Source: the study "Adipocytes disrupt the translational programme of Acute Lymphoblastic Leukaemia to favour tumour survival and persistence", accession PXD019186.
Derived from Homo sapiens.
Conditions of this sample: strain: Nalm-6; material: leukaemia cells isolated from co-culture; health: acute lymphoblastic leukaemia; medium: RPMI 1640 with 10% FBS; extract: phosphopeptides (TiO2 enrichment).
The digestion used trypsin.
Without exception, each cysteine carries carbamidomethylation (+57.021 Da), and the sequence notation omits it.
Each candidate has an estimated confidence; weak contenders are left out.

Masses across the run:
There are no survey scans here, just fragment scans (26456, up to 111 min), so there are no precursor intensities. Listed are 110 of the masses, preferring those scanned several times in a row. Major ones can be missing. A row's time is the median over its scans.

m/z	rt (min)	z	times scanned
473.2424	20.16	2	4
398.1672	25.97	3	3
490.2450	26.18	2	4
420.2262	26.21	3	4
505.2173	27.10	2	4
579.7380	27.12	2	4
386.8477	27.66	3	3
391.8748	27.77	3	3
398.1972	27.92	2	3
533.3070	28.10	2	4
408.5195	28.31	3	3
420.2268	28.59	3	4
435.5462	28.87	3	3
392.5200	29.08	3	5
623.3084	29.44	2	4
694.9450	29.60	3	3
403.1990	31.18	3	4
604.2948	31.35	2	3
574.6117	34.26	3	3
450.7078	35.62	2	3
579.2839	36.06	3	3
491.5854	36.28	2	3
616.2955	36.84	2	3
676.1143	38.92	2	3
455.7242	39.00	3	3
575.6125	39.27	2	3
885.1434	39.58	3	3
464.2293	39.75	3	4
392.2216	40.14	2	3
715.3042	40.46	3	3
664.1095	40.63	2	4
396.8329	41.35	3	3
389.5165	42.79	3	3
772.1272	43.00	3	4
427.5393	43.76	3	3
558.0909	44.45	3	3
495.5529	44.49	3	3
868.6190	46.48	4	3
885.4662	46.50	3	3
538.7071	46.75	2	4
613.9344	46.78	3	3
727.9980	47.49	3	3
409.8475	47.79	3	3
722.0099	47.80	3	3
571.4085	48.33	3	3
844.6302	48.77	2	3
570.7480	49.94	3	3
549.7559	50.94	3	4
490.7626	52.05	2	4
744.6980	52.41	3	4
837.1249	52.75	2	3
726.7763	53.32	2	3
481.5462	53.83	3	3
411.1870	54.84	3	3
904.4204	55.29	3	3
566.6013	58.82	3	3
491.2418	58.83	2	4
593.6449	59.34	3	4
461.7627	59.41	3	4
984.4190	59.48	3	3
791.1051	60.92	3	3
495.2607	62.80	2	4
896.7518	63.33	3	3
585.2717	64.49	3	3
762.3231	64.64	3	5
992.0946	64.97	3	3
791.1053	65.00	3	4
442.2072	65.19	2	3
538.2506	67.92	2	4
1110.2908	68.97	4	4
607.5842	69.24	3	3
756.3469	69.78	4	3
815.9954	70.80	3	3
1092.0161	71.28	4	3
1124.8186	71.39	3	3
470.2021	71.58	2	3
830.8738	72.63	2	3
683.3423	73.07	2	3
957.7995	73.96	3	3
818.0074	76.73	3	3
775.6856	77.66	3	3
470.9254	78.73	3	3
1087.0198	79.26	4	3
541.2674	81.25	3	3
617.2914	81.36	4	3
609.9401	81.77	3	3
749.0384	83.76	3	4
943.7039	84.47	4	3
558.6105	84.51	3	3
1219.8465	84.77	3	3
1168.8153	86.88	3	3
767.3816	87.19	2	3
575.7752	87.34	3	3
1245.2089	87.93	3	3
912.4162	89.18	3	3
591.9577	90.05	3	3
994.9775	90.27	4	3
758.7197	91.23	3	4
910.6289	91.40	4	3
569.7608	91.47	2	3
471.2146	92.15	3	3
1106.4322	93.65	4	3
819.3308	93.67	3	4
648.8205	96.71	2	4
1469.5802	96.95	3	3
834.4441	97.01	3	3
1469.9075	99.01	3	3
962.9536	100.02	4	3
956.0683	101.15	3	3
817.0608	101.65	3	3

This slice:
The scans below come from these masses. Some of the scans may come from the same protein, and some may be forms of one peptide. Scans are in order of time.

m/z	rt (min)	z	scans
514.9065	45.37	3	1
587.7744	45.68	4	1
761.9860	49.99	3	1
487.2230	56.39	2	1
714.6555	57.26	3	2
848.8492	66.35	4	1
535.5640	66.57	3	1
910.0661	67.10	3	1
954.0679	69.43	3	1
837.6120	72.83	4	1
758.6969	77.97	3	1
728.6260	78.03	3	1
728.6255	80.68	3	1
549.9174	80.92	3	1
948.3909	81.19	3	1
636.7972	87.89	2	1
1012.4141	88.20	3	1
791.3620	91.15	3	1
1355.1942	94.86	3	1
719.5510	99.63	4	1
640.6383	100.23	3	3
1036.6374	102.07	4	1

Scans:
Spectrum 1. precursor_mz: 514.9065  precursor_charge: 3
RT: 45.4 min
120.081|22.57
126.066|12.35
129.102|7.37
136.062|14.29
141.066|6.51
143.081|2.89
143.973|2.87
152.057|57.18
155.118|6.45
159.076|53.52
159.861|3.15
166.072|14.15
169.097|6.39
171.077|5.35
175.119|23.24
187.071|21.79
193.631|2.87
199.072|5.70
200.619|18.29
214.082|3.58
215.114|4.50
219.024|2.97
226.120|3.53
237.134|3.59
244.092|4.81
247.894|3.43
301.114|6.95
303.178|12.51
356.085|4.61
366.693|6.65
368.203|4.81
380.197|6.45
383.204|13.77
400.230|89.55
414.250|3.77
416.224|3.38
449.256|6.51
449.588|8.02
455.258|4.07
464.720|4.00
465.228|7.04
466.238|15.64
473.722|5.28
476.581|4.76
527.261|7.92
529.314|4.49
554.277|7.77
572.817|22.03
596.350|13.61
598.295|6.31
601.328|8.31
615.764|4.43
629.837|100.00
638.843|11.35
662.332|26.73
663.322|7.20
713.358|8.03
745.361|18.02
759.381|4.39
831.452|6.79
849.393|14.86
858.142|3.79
Assignment: DAGGPRPES[+79.9663]PVPAGR, 99%
Interpreted peaks:
- a2, 159.076
- int(PA), 169.097
- y1, 175.119
- b2, 187.071
- y4²⁺, 200.619
- y2-NH3, 215.114
- int(PAG), 226.120
- b3, 244.092
- b4, 301.114
- y3, 303.178
- int(GGPR), 368.203
- y4-NH3, 383.204
- y4, 400.230
- b10-H3PO4²⁺, 473.722
- y11-H3PO4²⁺, 572.817
- y6, 596.350
- y12-H3PO4²⁺, 601.328
- y13-H3PO4²⁺, 629.837
- b9-H3PO4, 849.393

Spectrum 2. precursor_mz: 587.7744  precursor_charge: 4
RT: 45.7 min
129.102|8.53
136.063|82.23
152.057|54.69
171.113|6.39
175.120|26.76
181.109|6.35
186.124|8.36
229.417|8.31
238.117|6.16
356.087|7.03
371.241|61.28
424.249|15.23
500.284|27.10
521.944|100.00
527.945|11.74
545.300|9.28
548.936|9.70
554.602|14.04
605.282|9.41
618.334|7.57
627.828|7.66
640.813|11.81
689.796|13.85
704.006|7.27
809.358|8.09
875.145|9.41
Assignment: GSES[+79.9663]PRPNPPHAAPTGSQEPVR, 45% or GS[+79.9663]ESPRPNPPHAAPTGSQEPVR, 15%
Interpreted peaks under the best match:
- y1, 175.120
- y3²⁺, 186.124
- y3, 371.241
- y4, 500.284
- b13-H3PO4²⁺, 640.813
- b13²⁺, 689.796

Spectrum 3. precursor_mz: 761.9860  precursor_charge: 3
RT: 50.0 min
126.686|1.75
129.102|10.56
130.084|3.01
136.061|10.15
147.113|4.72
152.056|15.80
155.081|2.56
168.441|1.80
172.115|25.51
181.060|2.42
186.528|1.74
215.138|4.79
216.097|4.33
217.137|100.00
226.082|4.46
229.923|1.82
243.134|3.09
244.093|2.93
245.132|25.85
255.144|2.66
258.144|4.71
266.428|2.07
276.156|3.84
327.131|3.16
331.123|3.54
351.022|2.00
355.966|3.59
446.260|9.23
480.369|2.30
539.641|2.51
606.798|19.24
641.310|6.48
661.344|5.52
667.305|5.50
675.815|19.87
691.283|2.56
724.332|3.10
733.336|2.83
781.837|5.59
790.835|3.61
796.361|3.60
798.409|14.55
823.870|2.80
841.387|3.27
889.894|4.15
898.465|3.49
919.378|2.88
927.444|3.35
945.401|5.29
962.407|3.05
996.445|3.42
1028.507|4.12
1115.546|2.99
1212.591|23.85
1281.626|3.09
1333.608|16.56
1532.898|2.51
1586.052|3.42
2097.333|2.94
Assignment: MLENTDNSS[+79.9663]PSTEHSQGLEK, 95%
Interpreted peaks:
- y1-H2O, 129.102
- y1-NH3, 130.084
- y1, 147.113
- int(LE-CO), 215.138
- int(NT), 216.097
- a2, 217.137
- int(EN-H2O), 226.082
- int(LE), 243.134
- int(EN), 244.093
- b2, 245.132
- y2-H2O, 258.144
- y2, 276.156
- int(NTD), 331.123
- y4, 446.260
- y11²⁺, 606.798
- y12-H3PO4²⁺, 641.310
- y6, 661.344
- y14-H2O²⁺, 781.837
- y14²⁺, 790.835
- y7, 798.409
- y8, 927.444
- y9, 1028.507
- y10, 1115.546
- y11, 1212.591
- y12-H3PO4, 1281.626

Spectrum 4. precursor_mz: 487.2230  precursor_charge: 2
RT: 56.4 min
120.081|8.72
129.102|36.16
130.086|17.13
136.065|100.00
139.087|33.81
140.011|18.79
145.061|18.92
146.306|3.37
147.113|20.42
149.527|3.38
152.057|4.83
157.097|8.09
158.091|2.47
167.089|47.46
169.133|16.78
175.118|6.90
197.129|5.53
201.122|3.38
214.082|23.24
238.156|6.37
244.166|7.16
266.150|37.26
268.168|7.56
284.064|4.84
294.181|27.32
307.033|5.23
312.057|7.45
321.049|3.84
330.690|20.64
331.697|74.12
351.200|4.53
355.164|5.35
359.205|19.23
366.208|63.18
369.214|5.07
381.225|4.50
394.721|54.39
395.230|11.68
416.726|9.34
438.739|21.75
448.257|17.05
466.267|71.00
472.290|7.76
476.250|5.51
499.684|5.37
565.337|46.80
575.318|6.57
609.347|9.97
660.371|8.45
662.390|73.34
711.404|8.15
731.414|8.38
Assignment: SGS[+79.9663]PVATFK, 99%
Interpreted peaks:
- imm F, 120.081
- y1-H2O, 129.102
- y1-NH3, 130.086
- b2, 145.061
- y1, 147.113
- int(PV-CO), 169.133
- int(PV), 197.129
- b3-H3PO4, 214.082
- int(PVA), 268.168
- a3, 284.064
- y2, 294.181
- b3, 312.057
- y6²⁺, 331.697
- y7-H3PO4²⁺, 366.208
- int(PVAT), 369.214
- y8-H3PO4²⁺, 394.721
- y3, 395.230
- y4-H2O, 448.257
- y4, 466.267
- y5, 565.337
- y6, 662.390
- y7-H3PO4, 731.414

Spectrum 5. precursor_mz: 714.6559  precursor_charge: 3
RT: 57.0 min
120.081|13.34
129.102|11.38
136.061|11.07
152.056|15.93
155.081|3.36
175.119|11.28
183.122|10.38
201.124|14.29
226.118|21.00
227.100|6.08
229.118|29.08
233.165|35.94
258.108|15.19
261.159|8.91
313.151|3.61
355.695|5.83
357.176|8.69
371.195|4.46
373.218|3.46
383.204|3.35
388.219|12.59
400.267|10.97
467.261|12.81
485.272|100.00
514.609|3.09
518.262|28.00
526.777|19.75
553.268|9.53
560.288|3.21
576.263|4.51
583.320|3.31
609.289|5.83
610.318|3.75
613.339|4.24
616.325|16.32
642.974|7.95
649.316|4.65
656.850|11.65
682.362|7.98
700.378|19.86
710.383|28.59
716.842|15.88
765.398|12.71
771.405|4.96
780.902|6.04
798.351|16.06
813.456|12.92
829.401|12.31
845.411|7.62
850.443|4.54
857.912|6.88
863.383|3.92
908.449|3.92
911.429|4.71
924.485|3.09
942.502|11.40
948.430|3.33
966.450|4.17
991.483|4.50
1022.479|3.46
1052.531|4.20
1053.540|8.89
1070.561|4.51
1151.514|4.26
Assignment: LDTGPQSLSGKS[+79.9663]T[+79.9663]PQPPSGK, 20% or LDTGPQS[+79.9663]LSGKST[+79.9663]PQPPSGK, 20% or LDTGPQSLS[+79.9663]GKST[+79.9663]PQPPSGK, 15% or LDTGPQS[+79.9663]LSGKS[+79.9663]TPQPPSGK, 10%
Interpreted peaks under the best match:
- y1-H2O, 129.102
- a2, 201.124
- b2, 229.118
- int(PQS), 313.151
- y7²⁺, 355.695
- y4-NH3, 371.195
- y4, 388.219
- y5-H2O, 467.261
- y5, 485.272
- y7, 710.383
- y14-H3PO4²⁺, 716.842
- y16-H3PO4²⁺, 829.401
- y17-H3PO4²⁺, 857.912

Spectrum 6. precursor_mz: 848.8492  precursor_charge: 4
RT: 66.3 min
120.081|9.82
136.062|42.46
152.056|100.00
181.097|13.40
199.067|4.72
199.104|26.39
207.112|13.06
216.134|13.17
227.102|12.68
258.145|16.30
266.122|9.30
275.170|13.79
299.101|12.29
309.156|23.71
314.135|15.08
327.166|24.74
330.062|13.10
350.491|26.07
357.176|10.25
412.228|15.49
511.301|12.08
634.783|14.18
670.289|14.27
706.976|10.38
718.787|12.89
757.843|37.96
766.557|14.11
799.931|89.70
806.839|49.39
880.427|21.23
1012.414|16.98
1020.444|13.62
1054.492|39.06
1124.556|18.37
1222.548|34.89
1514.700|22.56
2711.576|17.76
Assignment: TNS[+79.9663]DSALHQSTMTPTQPESFSSGS[+79.9663]QDVHQK, 15% or TNSDS[+79.9663]ALHQSTMTPTQPESFSSGS[+79.9663]QDVHQK, 10% or TNSDSALHQS[+79.9663]TMTPTQPESFSSGS[+79.9663]QDVHQK, 10% or T[+79.9663]NSDSALHQSTMTPTQPESFSSGS[+79.9663]QDVHQK, 5%
Interpreted peaks under the best match:
- imm F, 120.081
- y2-NH3, 258.145
- y2, 275.170
- int(PTQ-H2O), 309.156
- int(PES), 314.135
- int(PTQ), 327.166
- y3, 412.228
- y4, 511.301
- b13-H2O²⁺, 718.787
- y14-H3PO4²⁺, 757.843
- y14²⁺, 806.839
- y8-H3PO4, 880.427
- y18²⁺, 1020.444
- y10-H3PO4, 1054.492
- y14-H3PO4, 1514.700

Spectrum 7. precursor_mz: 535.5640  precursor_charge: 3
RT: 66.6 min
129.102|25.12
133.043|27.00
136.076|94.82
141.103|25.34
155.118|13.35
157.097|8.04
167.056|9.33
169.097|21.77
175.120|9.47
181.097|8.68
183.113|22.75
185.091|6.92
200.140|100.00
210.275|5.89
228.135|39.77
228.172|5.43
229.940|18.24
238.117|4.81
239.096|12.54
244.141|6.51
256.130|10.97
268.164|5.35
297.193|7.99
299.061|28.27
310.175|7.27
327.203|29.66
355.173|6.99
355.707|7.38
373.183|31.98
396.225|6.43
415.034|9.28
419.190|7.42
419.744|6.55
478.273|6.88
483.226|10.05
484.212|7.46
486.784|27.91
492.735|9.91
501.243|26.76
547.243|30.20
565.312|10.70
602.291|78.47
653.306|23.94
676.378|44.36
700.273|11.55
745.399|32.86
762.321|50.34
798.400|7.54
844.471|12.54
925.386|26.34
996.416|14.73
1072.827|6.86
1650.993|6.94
Assignment: NLVSPAYCTQES[+79.9663]R, 99%
Interpreted peaks:
- imm C(cam), 133.043
- imm Y, 136.076
- int(PA-CO), 141.103
- int(SP-CO), 157.097
- int(PA), 169.097
- y1, 175.120
- int(SP), 185.091
- a2, 200.140
- b2, 228.135
- y2-H3PO4, 244.141
- int(SPA), 256.130
- b3-NH3, 310.175
- b3, 327.203
- y3-H3PO4, 373.183
- b4-H2O, 396.225
- y4-H3PO4, 501.243
- y9-H3PO4²⁺, 547.243
- y5-H3PO4, 602.291
- y5, 700.273
- b7, 745.399
- y6-H3PO4, 762.321
- y7-H3PO4, 925.386
- y8-H3PO4, 996.416

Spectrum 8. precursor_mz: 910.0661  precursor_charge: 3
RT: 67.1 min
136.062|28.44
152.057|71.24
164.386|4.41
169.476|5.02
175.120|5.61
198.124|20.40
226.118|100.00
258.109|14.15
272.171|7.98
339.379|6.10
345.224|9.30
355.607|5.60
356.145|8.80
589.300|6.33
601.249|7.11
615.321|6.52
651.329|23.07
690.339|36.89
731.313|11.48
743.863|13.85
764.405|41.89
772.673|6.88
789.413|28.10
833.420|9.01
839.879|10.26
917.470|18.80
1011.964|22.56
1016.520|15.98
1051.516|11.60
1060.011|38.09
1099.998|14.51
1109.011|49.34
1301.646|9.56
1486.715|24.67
Assignment: STPQPPS[+79.9663]GKTT[+79.9663]PNSGDVQVTEDAVR, 55% or STPQPPSGKT[+79.9663]T[+79.9663]PNSGDVQVTEDAVR, 15% or STPQPPS[+79.9663]GKT[+79.9663]TPNSGDVQVTEDAVR, 10%
Interpreted peaks under the best match:
- y1, 175.120
- y3, 345.224
- y5, 589.300
- y6, 690.339
- y14²⁺, 743.863
- y7, 789.413
- y8, 917.470
- y19-H3PO4²⁺, 1011.964
- y21-H3PO4²⁺, 1109.011
- y14, 1486.715

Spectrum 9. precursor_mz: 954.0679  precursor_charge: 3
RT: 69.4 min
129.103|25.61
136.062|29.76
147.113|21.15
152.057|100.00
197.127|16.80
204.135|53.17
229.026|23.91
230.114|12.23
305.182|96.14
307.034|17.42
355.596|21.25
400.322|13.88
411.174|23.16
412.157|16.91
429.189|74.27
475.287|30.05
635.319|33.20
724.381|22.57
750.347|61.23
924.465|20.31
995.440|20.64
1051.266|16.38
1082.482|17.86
Assignment: QYHPVVEATQNTES[+79.9663]NSNMDCGLTGK, 35% or QYHPVVEATQNT[+79.9663]ESNSNMDCGLTGK, 20% or QYHPVVEAT[+79.9663]QNTESNSNMDCGLTGK, 20% or QYHPVVEATQNTESNS[+79.9663]NMDCGLTGK, 15%
Interpreted peaks under the best match:
- y1-H2O, 129.103
- y1, 147.113
- int(PV), 197.127
- y2, 204.135
- int(TQ), 230.114
- y3, 305.182
- b3, 429.189
- y5, 475.287
- y6, 635.319
- b6, 724.381
- y7, 750.347
- b8, 924.465
- y9, 995.440

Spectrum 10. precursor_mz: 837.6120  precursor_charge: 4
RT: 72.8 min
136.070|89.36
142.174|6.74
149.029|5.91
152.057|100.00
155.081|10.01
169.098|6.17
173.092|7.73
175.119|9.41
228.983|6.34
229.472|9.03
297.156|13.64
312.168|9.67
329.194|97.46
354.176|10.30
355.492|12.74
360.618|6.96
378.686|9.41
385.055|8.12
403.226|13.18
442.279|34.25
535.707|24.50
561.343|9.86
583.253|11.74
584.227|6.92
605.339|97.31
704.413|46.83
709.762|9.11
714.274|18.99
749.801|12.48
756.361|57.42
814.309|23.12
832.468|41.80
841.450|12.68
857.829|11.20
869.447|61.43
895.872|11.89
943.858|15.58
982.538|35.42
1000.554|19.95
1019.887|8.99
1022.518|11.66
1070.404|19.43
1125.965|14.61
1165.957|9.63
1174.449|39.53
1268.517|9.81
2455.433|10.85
Assignment: RRTCET[+79.9663]GEPMEAESGDTSSEGPAQVYLPGR, 50% or RRT[+79.9663]CETGEPMEAESGDTSSEGPAQVYLPGR, 40%
Interpreted peaks under the best match:
- int(GP), 155.081
- int(PA), 169.098
- y1, 175.119
- int(PAQ), 297.156
- y3-NH3, 312.168
- y3, 329.194
- int(GPAQ), 354.176
- y4, 442.279
- b8²⁺, 535.707
- b9²⁺, 584.227
- y5, 605.339
- y6, 704.413
- b11²⁺, 714.274
- b12²⁺, 749.801
- b13²⁺, 814.309
- y7, 832.468
- b14²⁺, 857.829
- b16²⁺, 943.858
- y9, 1000.554
- b8, 1070.404
- b21²⁺, 1174.449

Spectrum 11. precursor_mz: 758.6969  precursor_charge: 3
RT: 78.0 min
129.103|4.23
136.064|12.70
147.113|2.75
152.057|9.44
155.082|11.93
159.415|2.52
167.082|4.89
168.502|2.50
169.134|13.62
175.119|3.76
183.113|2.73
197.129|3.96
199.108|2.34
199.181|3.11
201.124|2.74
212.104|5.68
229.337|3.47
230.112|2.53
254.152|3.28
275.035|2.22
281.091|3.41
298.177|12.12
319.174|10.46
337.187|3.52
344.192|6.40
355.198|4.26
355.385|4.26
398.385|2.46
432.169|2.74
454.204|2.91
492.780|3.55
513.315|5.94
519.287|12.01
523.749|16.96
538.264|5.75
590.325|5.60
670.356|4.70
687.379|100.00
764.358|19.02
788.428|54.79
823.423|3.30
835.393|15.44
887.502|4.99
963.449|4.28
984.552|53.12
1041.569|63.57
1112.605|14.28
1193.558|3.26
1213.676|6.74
Assignment: LSPGS[+79.9663]GGPEAQTAGPVTPASISGR, 90% or LS[+79.9663]PGSGGPEAQTAGPVTPASISGR, 10%
Interpreted peaks under the best match:
- int(PG), 155.082
- int(PV-CO), 169.134
- y1, 175.119
- b2-H2O, 183.113
- int(PV), 197.129
- int(TP), 199.108
- b2, 201.124
- int(GGP), 212.104
- int(QT), 230.112
- int(GPV), 254.152
- b3, 298.177
- y3, 319.174
- b4-H2O, 337.187
- y7²⁺, 344.192
- b4, 355.198
- y10²⁺, 492.780
- y5, 519.287
- b7-H3PO4, 538.264
- y6, 590.325
- y7-NH3, 670.356
- y7, 687.379
- b9-H3PO4, 764.358
- y8, 788.428
- b10-H3PO4, 835.393
- y9, 887.502
- b11-H3PO4, 963.449
- y10, 984.552
- y11, 1041.569
- y12, 1112.605

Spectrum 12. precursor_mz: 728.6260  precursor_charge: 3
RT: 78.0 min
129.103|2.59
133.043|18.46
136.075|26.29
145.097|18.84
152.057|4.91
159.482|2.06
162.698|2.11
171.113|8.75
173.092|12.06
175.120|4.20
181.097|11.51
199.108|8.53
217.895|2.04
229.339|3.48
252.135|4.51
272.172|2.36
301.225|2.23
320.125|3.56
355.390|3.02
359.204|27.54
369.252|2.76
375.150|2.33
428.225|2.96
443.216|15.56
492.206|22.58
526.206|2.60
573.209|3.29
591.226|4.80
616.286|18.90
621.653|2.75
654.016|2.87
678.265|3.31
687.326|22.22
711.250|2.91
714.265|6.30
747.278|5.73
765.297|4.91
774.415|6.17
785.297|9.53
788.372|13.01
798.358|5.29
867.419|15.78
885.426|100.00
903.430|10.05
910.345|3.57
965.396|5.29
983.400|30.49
Assignment: TASDTDSSYCIPTAGMS[+79.9663]PSR, 98%
Interpreted peaks:
- imm C(cam), 133.043
- imm Y, 136.075
- a2, 145.097
- int(PT-CO), 171.113
- b2, 173.092
- y1, 175.120
- int(PT-H2O), 181.097
- int(PT), 199.108
- y5-H2O²⁺, 320.125
- y3, 359.204
- b4, 375.150
- y4-H3PO4, 428.225
- y9-H3PO4²⁺, 443.216
- y9²⁺, 492.206
- y4, 526.206
- b6-H2O, 573.209
- b6, 591.226
- y6-H3PO4, 616.286
- b7, 678.265
- y7-H3PO4, 687.326
- y6, 714.265
- b8-H2O, 747.278
- b8, 765.297
- y7, 785.297
- y8-H3PO4, 788.372
- y9-H3PO4, 885.426
- b9-H2O, 910.345
- y9-H2O, 965.396
- y9, 983.400

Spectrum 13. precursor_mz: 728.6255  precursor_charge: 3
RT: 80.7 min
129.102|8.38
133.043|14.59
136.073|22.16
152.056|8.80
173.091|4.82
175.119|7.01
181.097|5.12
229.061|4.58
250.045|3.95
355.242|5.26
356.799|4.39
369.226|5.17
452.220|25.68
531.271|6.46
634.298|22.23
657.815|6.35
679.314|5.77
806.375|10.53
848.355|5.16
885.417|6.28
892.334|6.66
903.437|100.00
Assignment: TASDTDSSY[+79.9663]CIPTAGMSPSR, 20% or TASDTDSS[+79.9663]YCIPTAGMSPSR, 20% or TAS[+79.9663]DTDSSYCIPTAGMSPSR, 20% or TASDTDS[+79.9663]SYCIPTAGMSPSR, 20%
Interpreted peaks under the best match:
- imm C(cam), 133.043
- imm Y, 136.073
- b2, 173.091
- y1, 175.119
- y9²⁺, 452.220
- y6, 634.298
- y8, 806.375
- y9-H2O, 885.417
- y9, 903.437

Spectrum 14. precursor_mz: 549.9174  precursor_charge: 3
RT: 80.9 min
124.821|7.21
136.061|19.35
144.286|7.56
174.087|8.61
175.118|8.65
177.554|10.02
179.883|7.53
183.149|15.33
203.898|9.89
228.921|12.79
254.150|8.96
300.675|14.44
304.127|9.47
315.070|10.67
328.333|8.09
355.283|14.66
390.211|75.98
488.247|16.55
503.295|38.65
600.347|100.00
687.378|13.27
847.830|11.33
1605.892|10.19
Assignment: S[+79.9663]FSLASSSNSPISQR, 45% or SFS[+79.9663]LASSSNSPISQR, 30% or SFSLAS[+79.9663]SSNSPISQR, 5% or SFSLASS[+79.9663]SNSPISQR, 5%
Interpreted peaks under the best match:
- y1, 175.118
- y5²⁺, 300.675
- b3-H3PO4, 304.127
- b2, 315.070
- y3, 390.211
- y9²⁺, 488.247
- y4, 503.295
- y5, 600.347
- y6, 687.378

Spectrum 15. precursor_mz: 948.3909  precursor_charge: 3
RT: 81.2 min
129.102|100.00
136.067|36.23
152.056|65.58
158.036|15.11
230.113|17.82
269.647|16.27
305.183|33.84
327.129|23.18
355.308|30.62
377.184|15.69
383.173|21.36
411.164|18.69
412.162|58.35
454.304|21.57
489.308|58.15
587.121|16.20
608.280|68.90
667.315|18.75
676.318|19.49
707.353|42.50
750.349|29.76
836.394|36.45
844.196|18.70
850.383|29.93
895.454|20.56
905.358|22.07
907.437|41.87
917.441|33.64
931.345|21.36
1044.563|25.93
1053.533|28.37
Assignment: [-17.0265]-QYHPVVEATQNTESNS[+79.9663]NMDCGLTGK, 35% or [-17.0265]-QYHPVVEATQNTES[+79.9663]NSNMDCGLTGK, 30% or [-17.0265]-QYHPVVEAT[+79.9663]QNTESNSNMDCGLTGK, 15% or [-17.0265]-QYHPVVEATQNT[+79.9663]ESNSNMDCGLTGK, 10%
Interpreted peaks under the best match:
- y1-H2O, 129.102
- y3, 305.183
- b3, 412.162
- b5, 608.280
- b12-H2O²⁺, 667.315
- b12²⁺, 676.318
- b6, 707.353
- y7, 750.349
- b7, 836.394
- b8, 907.437

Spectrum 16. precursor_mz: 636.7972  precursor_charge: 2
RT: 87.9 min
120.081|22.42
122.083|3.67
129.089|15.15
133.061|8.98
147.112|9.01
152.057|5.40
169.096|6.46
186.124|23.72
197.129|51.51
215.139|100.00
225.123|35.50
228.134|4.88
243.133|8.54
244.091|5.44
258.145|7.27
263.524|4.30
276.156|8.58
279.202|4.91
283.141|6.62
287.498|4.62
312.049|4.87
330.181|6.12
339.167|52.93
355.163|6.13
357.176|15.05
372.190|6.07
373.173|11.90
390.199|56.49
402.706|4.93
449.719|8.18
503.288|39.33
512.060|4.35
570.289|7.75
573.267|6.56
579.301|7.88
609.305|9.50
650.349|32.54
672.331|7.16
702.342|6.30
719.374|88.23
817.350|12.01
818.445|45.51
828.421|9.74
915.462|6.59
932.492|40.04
Assignment: ELNVS[+79.9663]FINEK, 99%
Interpreted peaks:
- imm F, 120.081
- y1, 147.112
- a2, 215.139
- b2-H2O, 225.123
- int(LN), 228.134
- b2, 243.133
- int(NE), 244.091
- y2-H2O, 258.145
- y2, 276.156
- b3-H2O, 339.167
- b3, 357.176
- y3-H2O, 372.190
- y3-NH3, 373.173
- y3, 390.199
- y4, 503.288
- y5, 650.349
- b6-H3PO4, 672.331
- y6-H3PO4, 719.374
- y6, 817.350
- y7-H3PO4, 818.445
- y8-H3PO4, 932.492

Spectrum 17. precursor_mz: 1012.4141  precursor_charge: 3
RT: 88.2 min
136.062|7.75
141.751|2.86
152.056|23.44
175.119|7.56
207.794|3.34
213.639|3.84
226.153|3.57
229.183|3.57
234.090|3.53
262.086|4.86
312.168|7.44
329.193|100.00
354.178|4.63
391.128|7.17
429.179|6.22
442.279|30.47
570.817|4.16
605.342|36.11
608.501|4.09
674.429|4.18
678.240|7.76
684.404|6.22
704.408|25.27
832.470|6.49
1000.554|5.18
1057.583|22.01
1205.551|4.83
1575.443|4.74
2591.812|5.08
Assignment: TCETGEPMEAESGDTSS[+79.9663]EGPAQVYLPGR, 25% or TCETGEPMEAESGDTS[+79.9663]SEGPAQVYLPGR, 25% or TCETGEPMEAES[+79.9663]GDTSSEGPAQVYLPGR, 20% or TCETGEPMEAESGDT[+79.9663]SSEGPAQVYLPGR, 15%
Interpreted peaks under the best match:
- y1, 175.119
- a2, 234.090
- b2, 262.086
- y3-NH3, 312.168
- y3, 329.193
- int(GPAQ), 354.178
- b3, 391.128
- int(PMEA), 429.179
- y4, 442.279
- y5, 605.342
- b6, 678.240
- y6, 704.408
- y7, 832.470
- y9, 1000.554
- y10, 1057.583

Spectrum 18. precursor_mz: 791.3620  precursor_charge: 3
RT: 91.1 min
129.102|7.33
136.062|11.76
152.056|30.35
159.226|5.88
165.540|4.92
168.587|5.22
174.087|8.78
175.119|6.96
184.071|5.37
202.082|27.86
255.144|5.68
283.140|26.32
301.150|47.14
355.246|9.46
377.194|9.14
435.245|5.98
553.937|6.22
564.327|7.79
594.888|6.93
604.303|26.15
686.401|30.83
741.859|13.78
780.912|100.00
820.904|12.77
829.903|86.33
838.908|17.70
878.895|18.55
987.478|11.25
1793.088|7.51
Assignment: NSVLSDPGLDS[+79.9663]PRTS[+79.9663]PVIMAR, 80% or NSVLSDPGLDS[+79.9663]PRT[+79.9663]SPVIMAR, 10%
Interpreted peaks under the best match:
- a2, 174.087
- y1, 175.119
- b2-H2O, 184.071
- b2, 202.082
- b3-H2O, 283.140
- b3, 301.150
- y3, 377.194
- y10²⁺, 604.303
- y6, 686.401
- y15-H3PO4²⁺, 829.903
- y15²⁺, 878.895
- y18-H3PO4²⁺, 987.478

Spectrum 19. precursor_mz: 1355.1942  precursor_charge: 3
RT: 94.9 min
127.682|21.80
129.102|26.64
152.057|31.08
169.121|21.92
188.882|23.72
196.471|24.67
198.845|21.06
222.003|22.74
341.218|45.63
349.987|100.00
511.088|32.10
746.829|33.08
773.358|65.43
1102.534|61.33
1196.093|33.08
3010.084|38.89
Assignment: GEGTHSEEEGFAMDEEDS[+79.9663]DGELNTWELSEGTNCPPK, 15% or GEGTHSEEEGFAMDEEDSDGELNT[+79.9663]WELSEGTNCPPK, 15% or GEGTHS[+79.9663]EEEGFAMDEEDSDGELNTWELSEGTNCPPK, 15% or GEGT[+79.9663]HSEEEGFAMDEEDSDGELNTWELSEGTNCPPK, 10%
Interpreted peaks under the best match:
- y1-H2O, 129.102
- y3, 341.218
- y7, 773.358
- y10, 1102.534

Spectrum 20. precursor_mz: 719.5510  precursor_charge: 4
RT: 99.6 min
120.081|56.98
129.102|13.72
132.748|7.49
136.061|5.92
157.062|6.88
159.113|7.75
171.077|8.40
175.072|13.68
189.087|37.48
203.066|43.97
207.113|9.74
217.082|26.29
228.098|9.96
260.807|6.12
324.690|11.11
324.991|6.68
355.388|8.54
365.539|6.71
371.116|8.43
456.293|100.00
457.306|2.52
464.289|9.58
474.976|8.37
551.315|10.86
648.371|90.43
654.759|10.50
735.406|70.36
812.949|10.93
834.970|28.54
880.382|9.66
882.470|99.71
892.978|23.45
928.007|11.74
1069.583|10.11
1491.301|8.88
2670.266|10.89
Assignment: SEDDSAKFDS[+79.9663]NEEDSASVFSPSFGLK, 25% or SEDDSAKFDSNEEDS[+79.9663]ASVFSPSFGLK, 25% or SEDDSAKFDSNEEDSAS[+79.9663]VFSPSFGLK, 20% or SEDDS[+79.9663]AKFDSNEEDSASVFSPSFGLK, 20%
Interpreted peaks under the best match:
- imm F, 120.081
- y1-H2O, 129.102
- y3²⁺, 159.113
- int(DS-CO), 175.072
- a2, 189.087
- int(DS), 203.066
- b2, 217.082
- y6²⁺, 324.690
- y4, 464.289
- y5, 551.315
- y6, 648.371
- y7, 735.406
- b8, 880.382
- y8, 882.470

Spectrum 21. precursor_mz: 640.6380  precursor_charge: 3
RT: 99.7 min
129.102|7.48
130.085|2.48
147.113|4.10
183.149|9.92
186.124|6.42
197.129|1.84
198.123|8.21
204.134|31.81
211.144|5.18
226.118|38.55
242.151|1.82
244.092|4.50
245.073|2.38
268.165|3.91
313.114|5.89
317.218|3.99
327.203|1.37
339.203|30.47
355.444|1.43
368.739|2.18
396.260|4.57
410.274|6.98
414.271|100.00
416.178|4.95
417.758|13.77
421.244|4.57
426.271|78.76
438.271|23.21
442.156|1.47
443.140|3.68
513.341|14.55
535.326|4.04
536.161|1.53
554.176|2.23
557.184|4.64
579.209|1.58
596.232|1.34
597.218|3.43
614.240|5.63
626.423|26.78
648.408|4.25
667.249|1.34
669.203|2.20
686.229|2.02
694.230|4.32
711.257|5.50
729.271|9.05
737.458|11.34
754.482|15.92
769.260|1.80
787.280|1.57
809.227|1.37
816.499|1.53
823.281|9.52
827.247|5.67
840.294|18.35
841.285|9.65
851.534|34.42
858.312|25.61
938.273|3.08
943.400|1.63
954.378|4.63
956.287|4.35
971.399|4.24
Assignment: ATNES[+79.9663]EDEIPQLVPIGK, 95%
Interpreted peaks:
- y1-H2O, 129.102
- y1-NH3, 130.085
- y1, 147.113
- int(IP-CO), 183.149
- y2-H2O, 186.124
- int(VP), 197.129
- int(PQ-CO), 198.123
- y2, 204.134
- int(IP), 211.144
- int(PQ), 226.118
- int(QL), 242.151
- int(NE), 244.092
- int(PIG), 268.165
- y3, 317.218
- int(IPQ), 339.203
- y4-H2O, 396.260
- y4, 414.271
- b4, 416.178
- y8-NH3²⁺, 417.758
- y8²⁺, 426.271
- int(PQLV), 438.271
- y5, 513.341
- int(PQLVP), 535.326
- b6-H3PO4, 614.240
- y6, 626.423
- int(PQLVPI), 648.408
- b7-H3PO4, 729.271
- y7-NH3, 737.458
- y7, 754.482
- b7-H2O, 809.227
- b7, 827.247
- y8, 851.534
- b8-H3PO4, 858.312
- b8-H2O, 938.273
- b8, 956.287
- b9-H3PO4, 971.399

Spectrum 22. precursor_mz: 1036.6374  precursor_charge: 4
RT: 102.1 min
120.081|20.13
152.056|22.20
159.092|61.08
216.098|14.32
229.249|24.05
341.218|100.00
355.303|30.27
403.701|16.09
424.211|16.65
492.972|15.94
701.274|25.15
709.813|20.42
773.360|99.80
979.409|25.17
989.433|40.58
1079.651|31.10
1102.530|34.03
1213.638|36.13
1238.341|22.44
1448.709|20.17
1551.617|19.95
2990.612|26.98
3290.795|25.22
Assignment: GEGTHS[+79.9663]EEEGFAMDEEDS[+79.9663]DGELNTWELSEGTNCPPK, 15% or GEGTHS[+79.9663]EEEGFAMDEEDSDGELNT[+79.9663]WELSEGTNCPPK, 10% or GEGTHSEEEGFAMDEEDS[+79.9663]DGELNT[+79.9663]WELSEGTNCPPK, 10% or GEGT[+79.9663]HS[+79.9663]EEEGFAMDEEDSDGELNTWELSEGTNCPPK, 10%
Interpreted peaks under the best match:
- imm F, 120.081
- imm W, 159.092
- a3, 216.098
- y3, 341.218
- y7, 773.360
- y9, 989.433
- y10, 1102.530

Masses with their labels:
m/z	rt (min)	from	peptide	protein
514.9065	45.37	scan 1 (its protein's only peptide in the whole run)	DAGGPRPES[+79.9663]PVPAGR	PTDSS2 (rests on one peptide)
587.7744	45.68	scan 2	GSES[+79.9663]PRPNPPHAAPTGSQEPVR (only a guess)	TBC1D1, if the peptide is right
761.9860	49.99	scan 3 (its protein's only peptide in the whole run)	MLENTDNSS[+79.9663]PSTEHSQGLEK	ZC3HAV1L (rests on one peptide)
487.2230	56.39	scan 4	SGS[+79.9663]PVATFK	GRWD1
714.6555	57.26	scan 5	LDTGPQSLSGKS[+79.9663]T[+79.9663]PQPPSGK (only a guess)	GTF2F1, if the peptide is right
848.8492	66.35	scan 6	TNS[+79.9663]DSALHQSTMTPTQPESFSSGS[+79.9663]QDVHQK (only a guess)	CRTC1, if the peptide is right
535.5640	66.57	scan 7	NLVSPAYCTQES[+79.9663]R	TXLNG
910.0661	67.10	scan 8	STPQPPS[+79.9663]GKTT[+79.9663]PNSGDVQVTEDAVR (site uncertain)	GTF2F1
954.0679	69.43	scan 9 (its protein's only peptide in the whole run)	QYHPVVEATQNTES[+79.9663]NSNMDCGLTGK (site uncertain)	RSBN1 (rests on one peptide)
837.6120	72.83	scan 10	RRTCET[+79.9663]GEPMEAESGDTSSEGPAQVYLPGR (site uncertain)	GRWD1
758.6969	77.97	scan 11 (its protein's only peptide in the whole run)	LSPGS[+79.9663]GGPEAQTAGPVTPASISGR (site uncertain)	PCNT (rests on one peptide)
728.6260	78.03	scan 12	TASDTDSSYCIPTAGMS[+79.9663]PSR	GAB1
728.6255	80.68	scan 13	TASDTDSSY[+79.9663]CIPTAGMSPSR (only a guess)	GAB1, if the peptide is right
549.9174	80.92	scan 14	S[+79.9663]FSLASSSNSPISQR (site uncertain)	OSBPL11
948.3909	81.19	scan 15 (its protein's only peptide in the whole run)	[-17.0265]-QYHPVVEATQNTESNS[+79.9663]NMDCGLTGK (site uncertain)	RSBN1 (rests on one peptide)
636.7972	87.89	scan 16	ELNVS[+79.9663]FINEK	PCYT1A (or a close relative)
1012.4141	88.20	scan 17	TCETGEPMEAESGDTSS[+79.9663]EGPAQVYLPGR (site uncertain)	GRWD1
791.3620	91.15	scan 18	NSVLSDPGLDS[+79.9663]PRTS[+79.9663]PVIMAR (site uncertain)	ARHGEF11
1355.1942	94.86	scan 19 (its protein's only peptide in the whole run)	GEGTHSEEEGFAMDEEDS[+79.9663]DGELNTWELSEGTNCPPK (only a guess)	COPRS, if the peptide is right (rests on one peptide)
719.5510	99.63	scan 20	SEDDSAKFDS[+79.9663]NEEDSASVFSPSFGLK (site uncertain)	TOP2B
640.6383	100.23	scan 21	ATNES[+79.9663]EDEIPQLVPIGK	RSL1D1
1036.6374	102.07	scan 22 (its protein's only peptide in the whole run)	GEGTHS[+79.9663]EEEGFAMDEEDS[+79.9663]DGELNTWELSEGTNCPPK (only a guess)	COPRS, if the peptide is right (rests on one peptide)

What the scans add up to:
- Scans 4, 10 and 17: 3 peptides of Glutamate-rich WD repeat-containing protein 1 (GRWD1, Q9BQ67). These scans cover residues 8-37 and 342-350 of its 446 residues.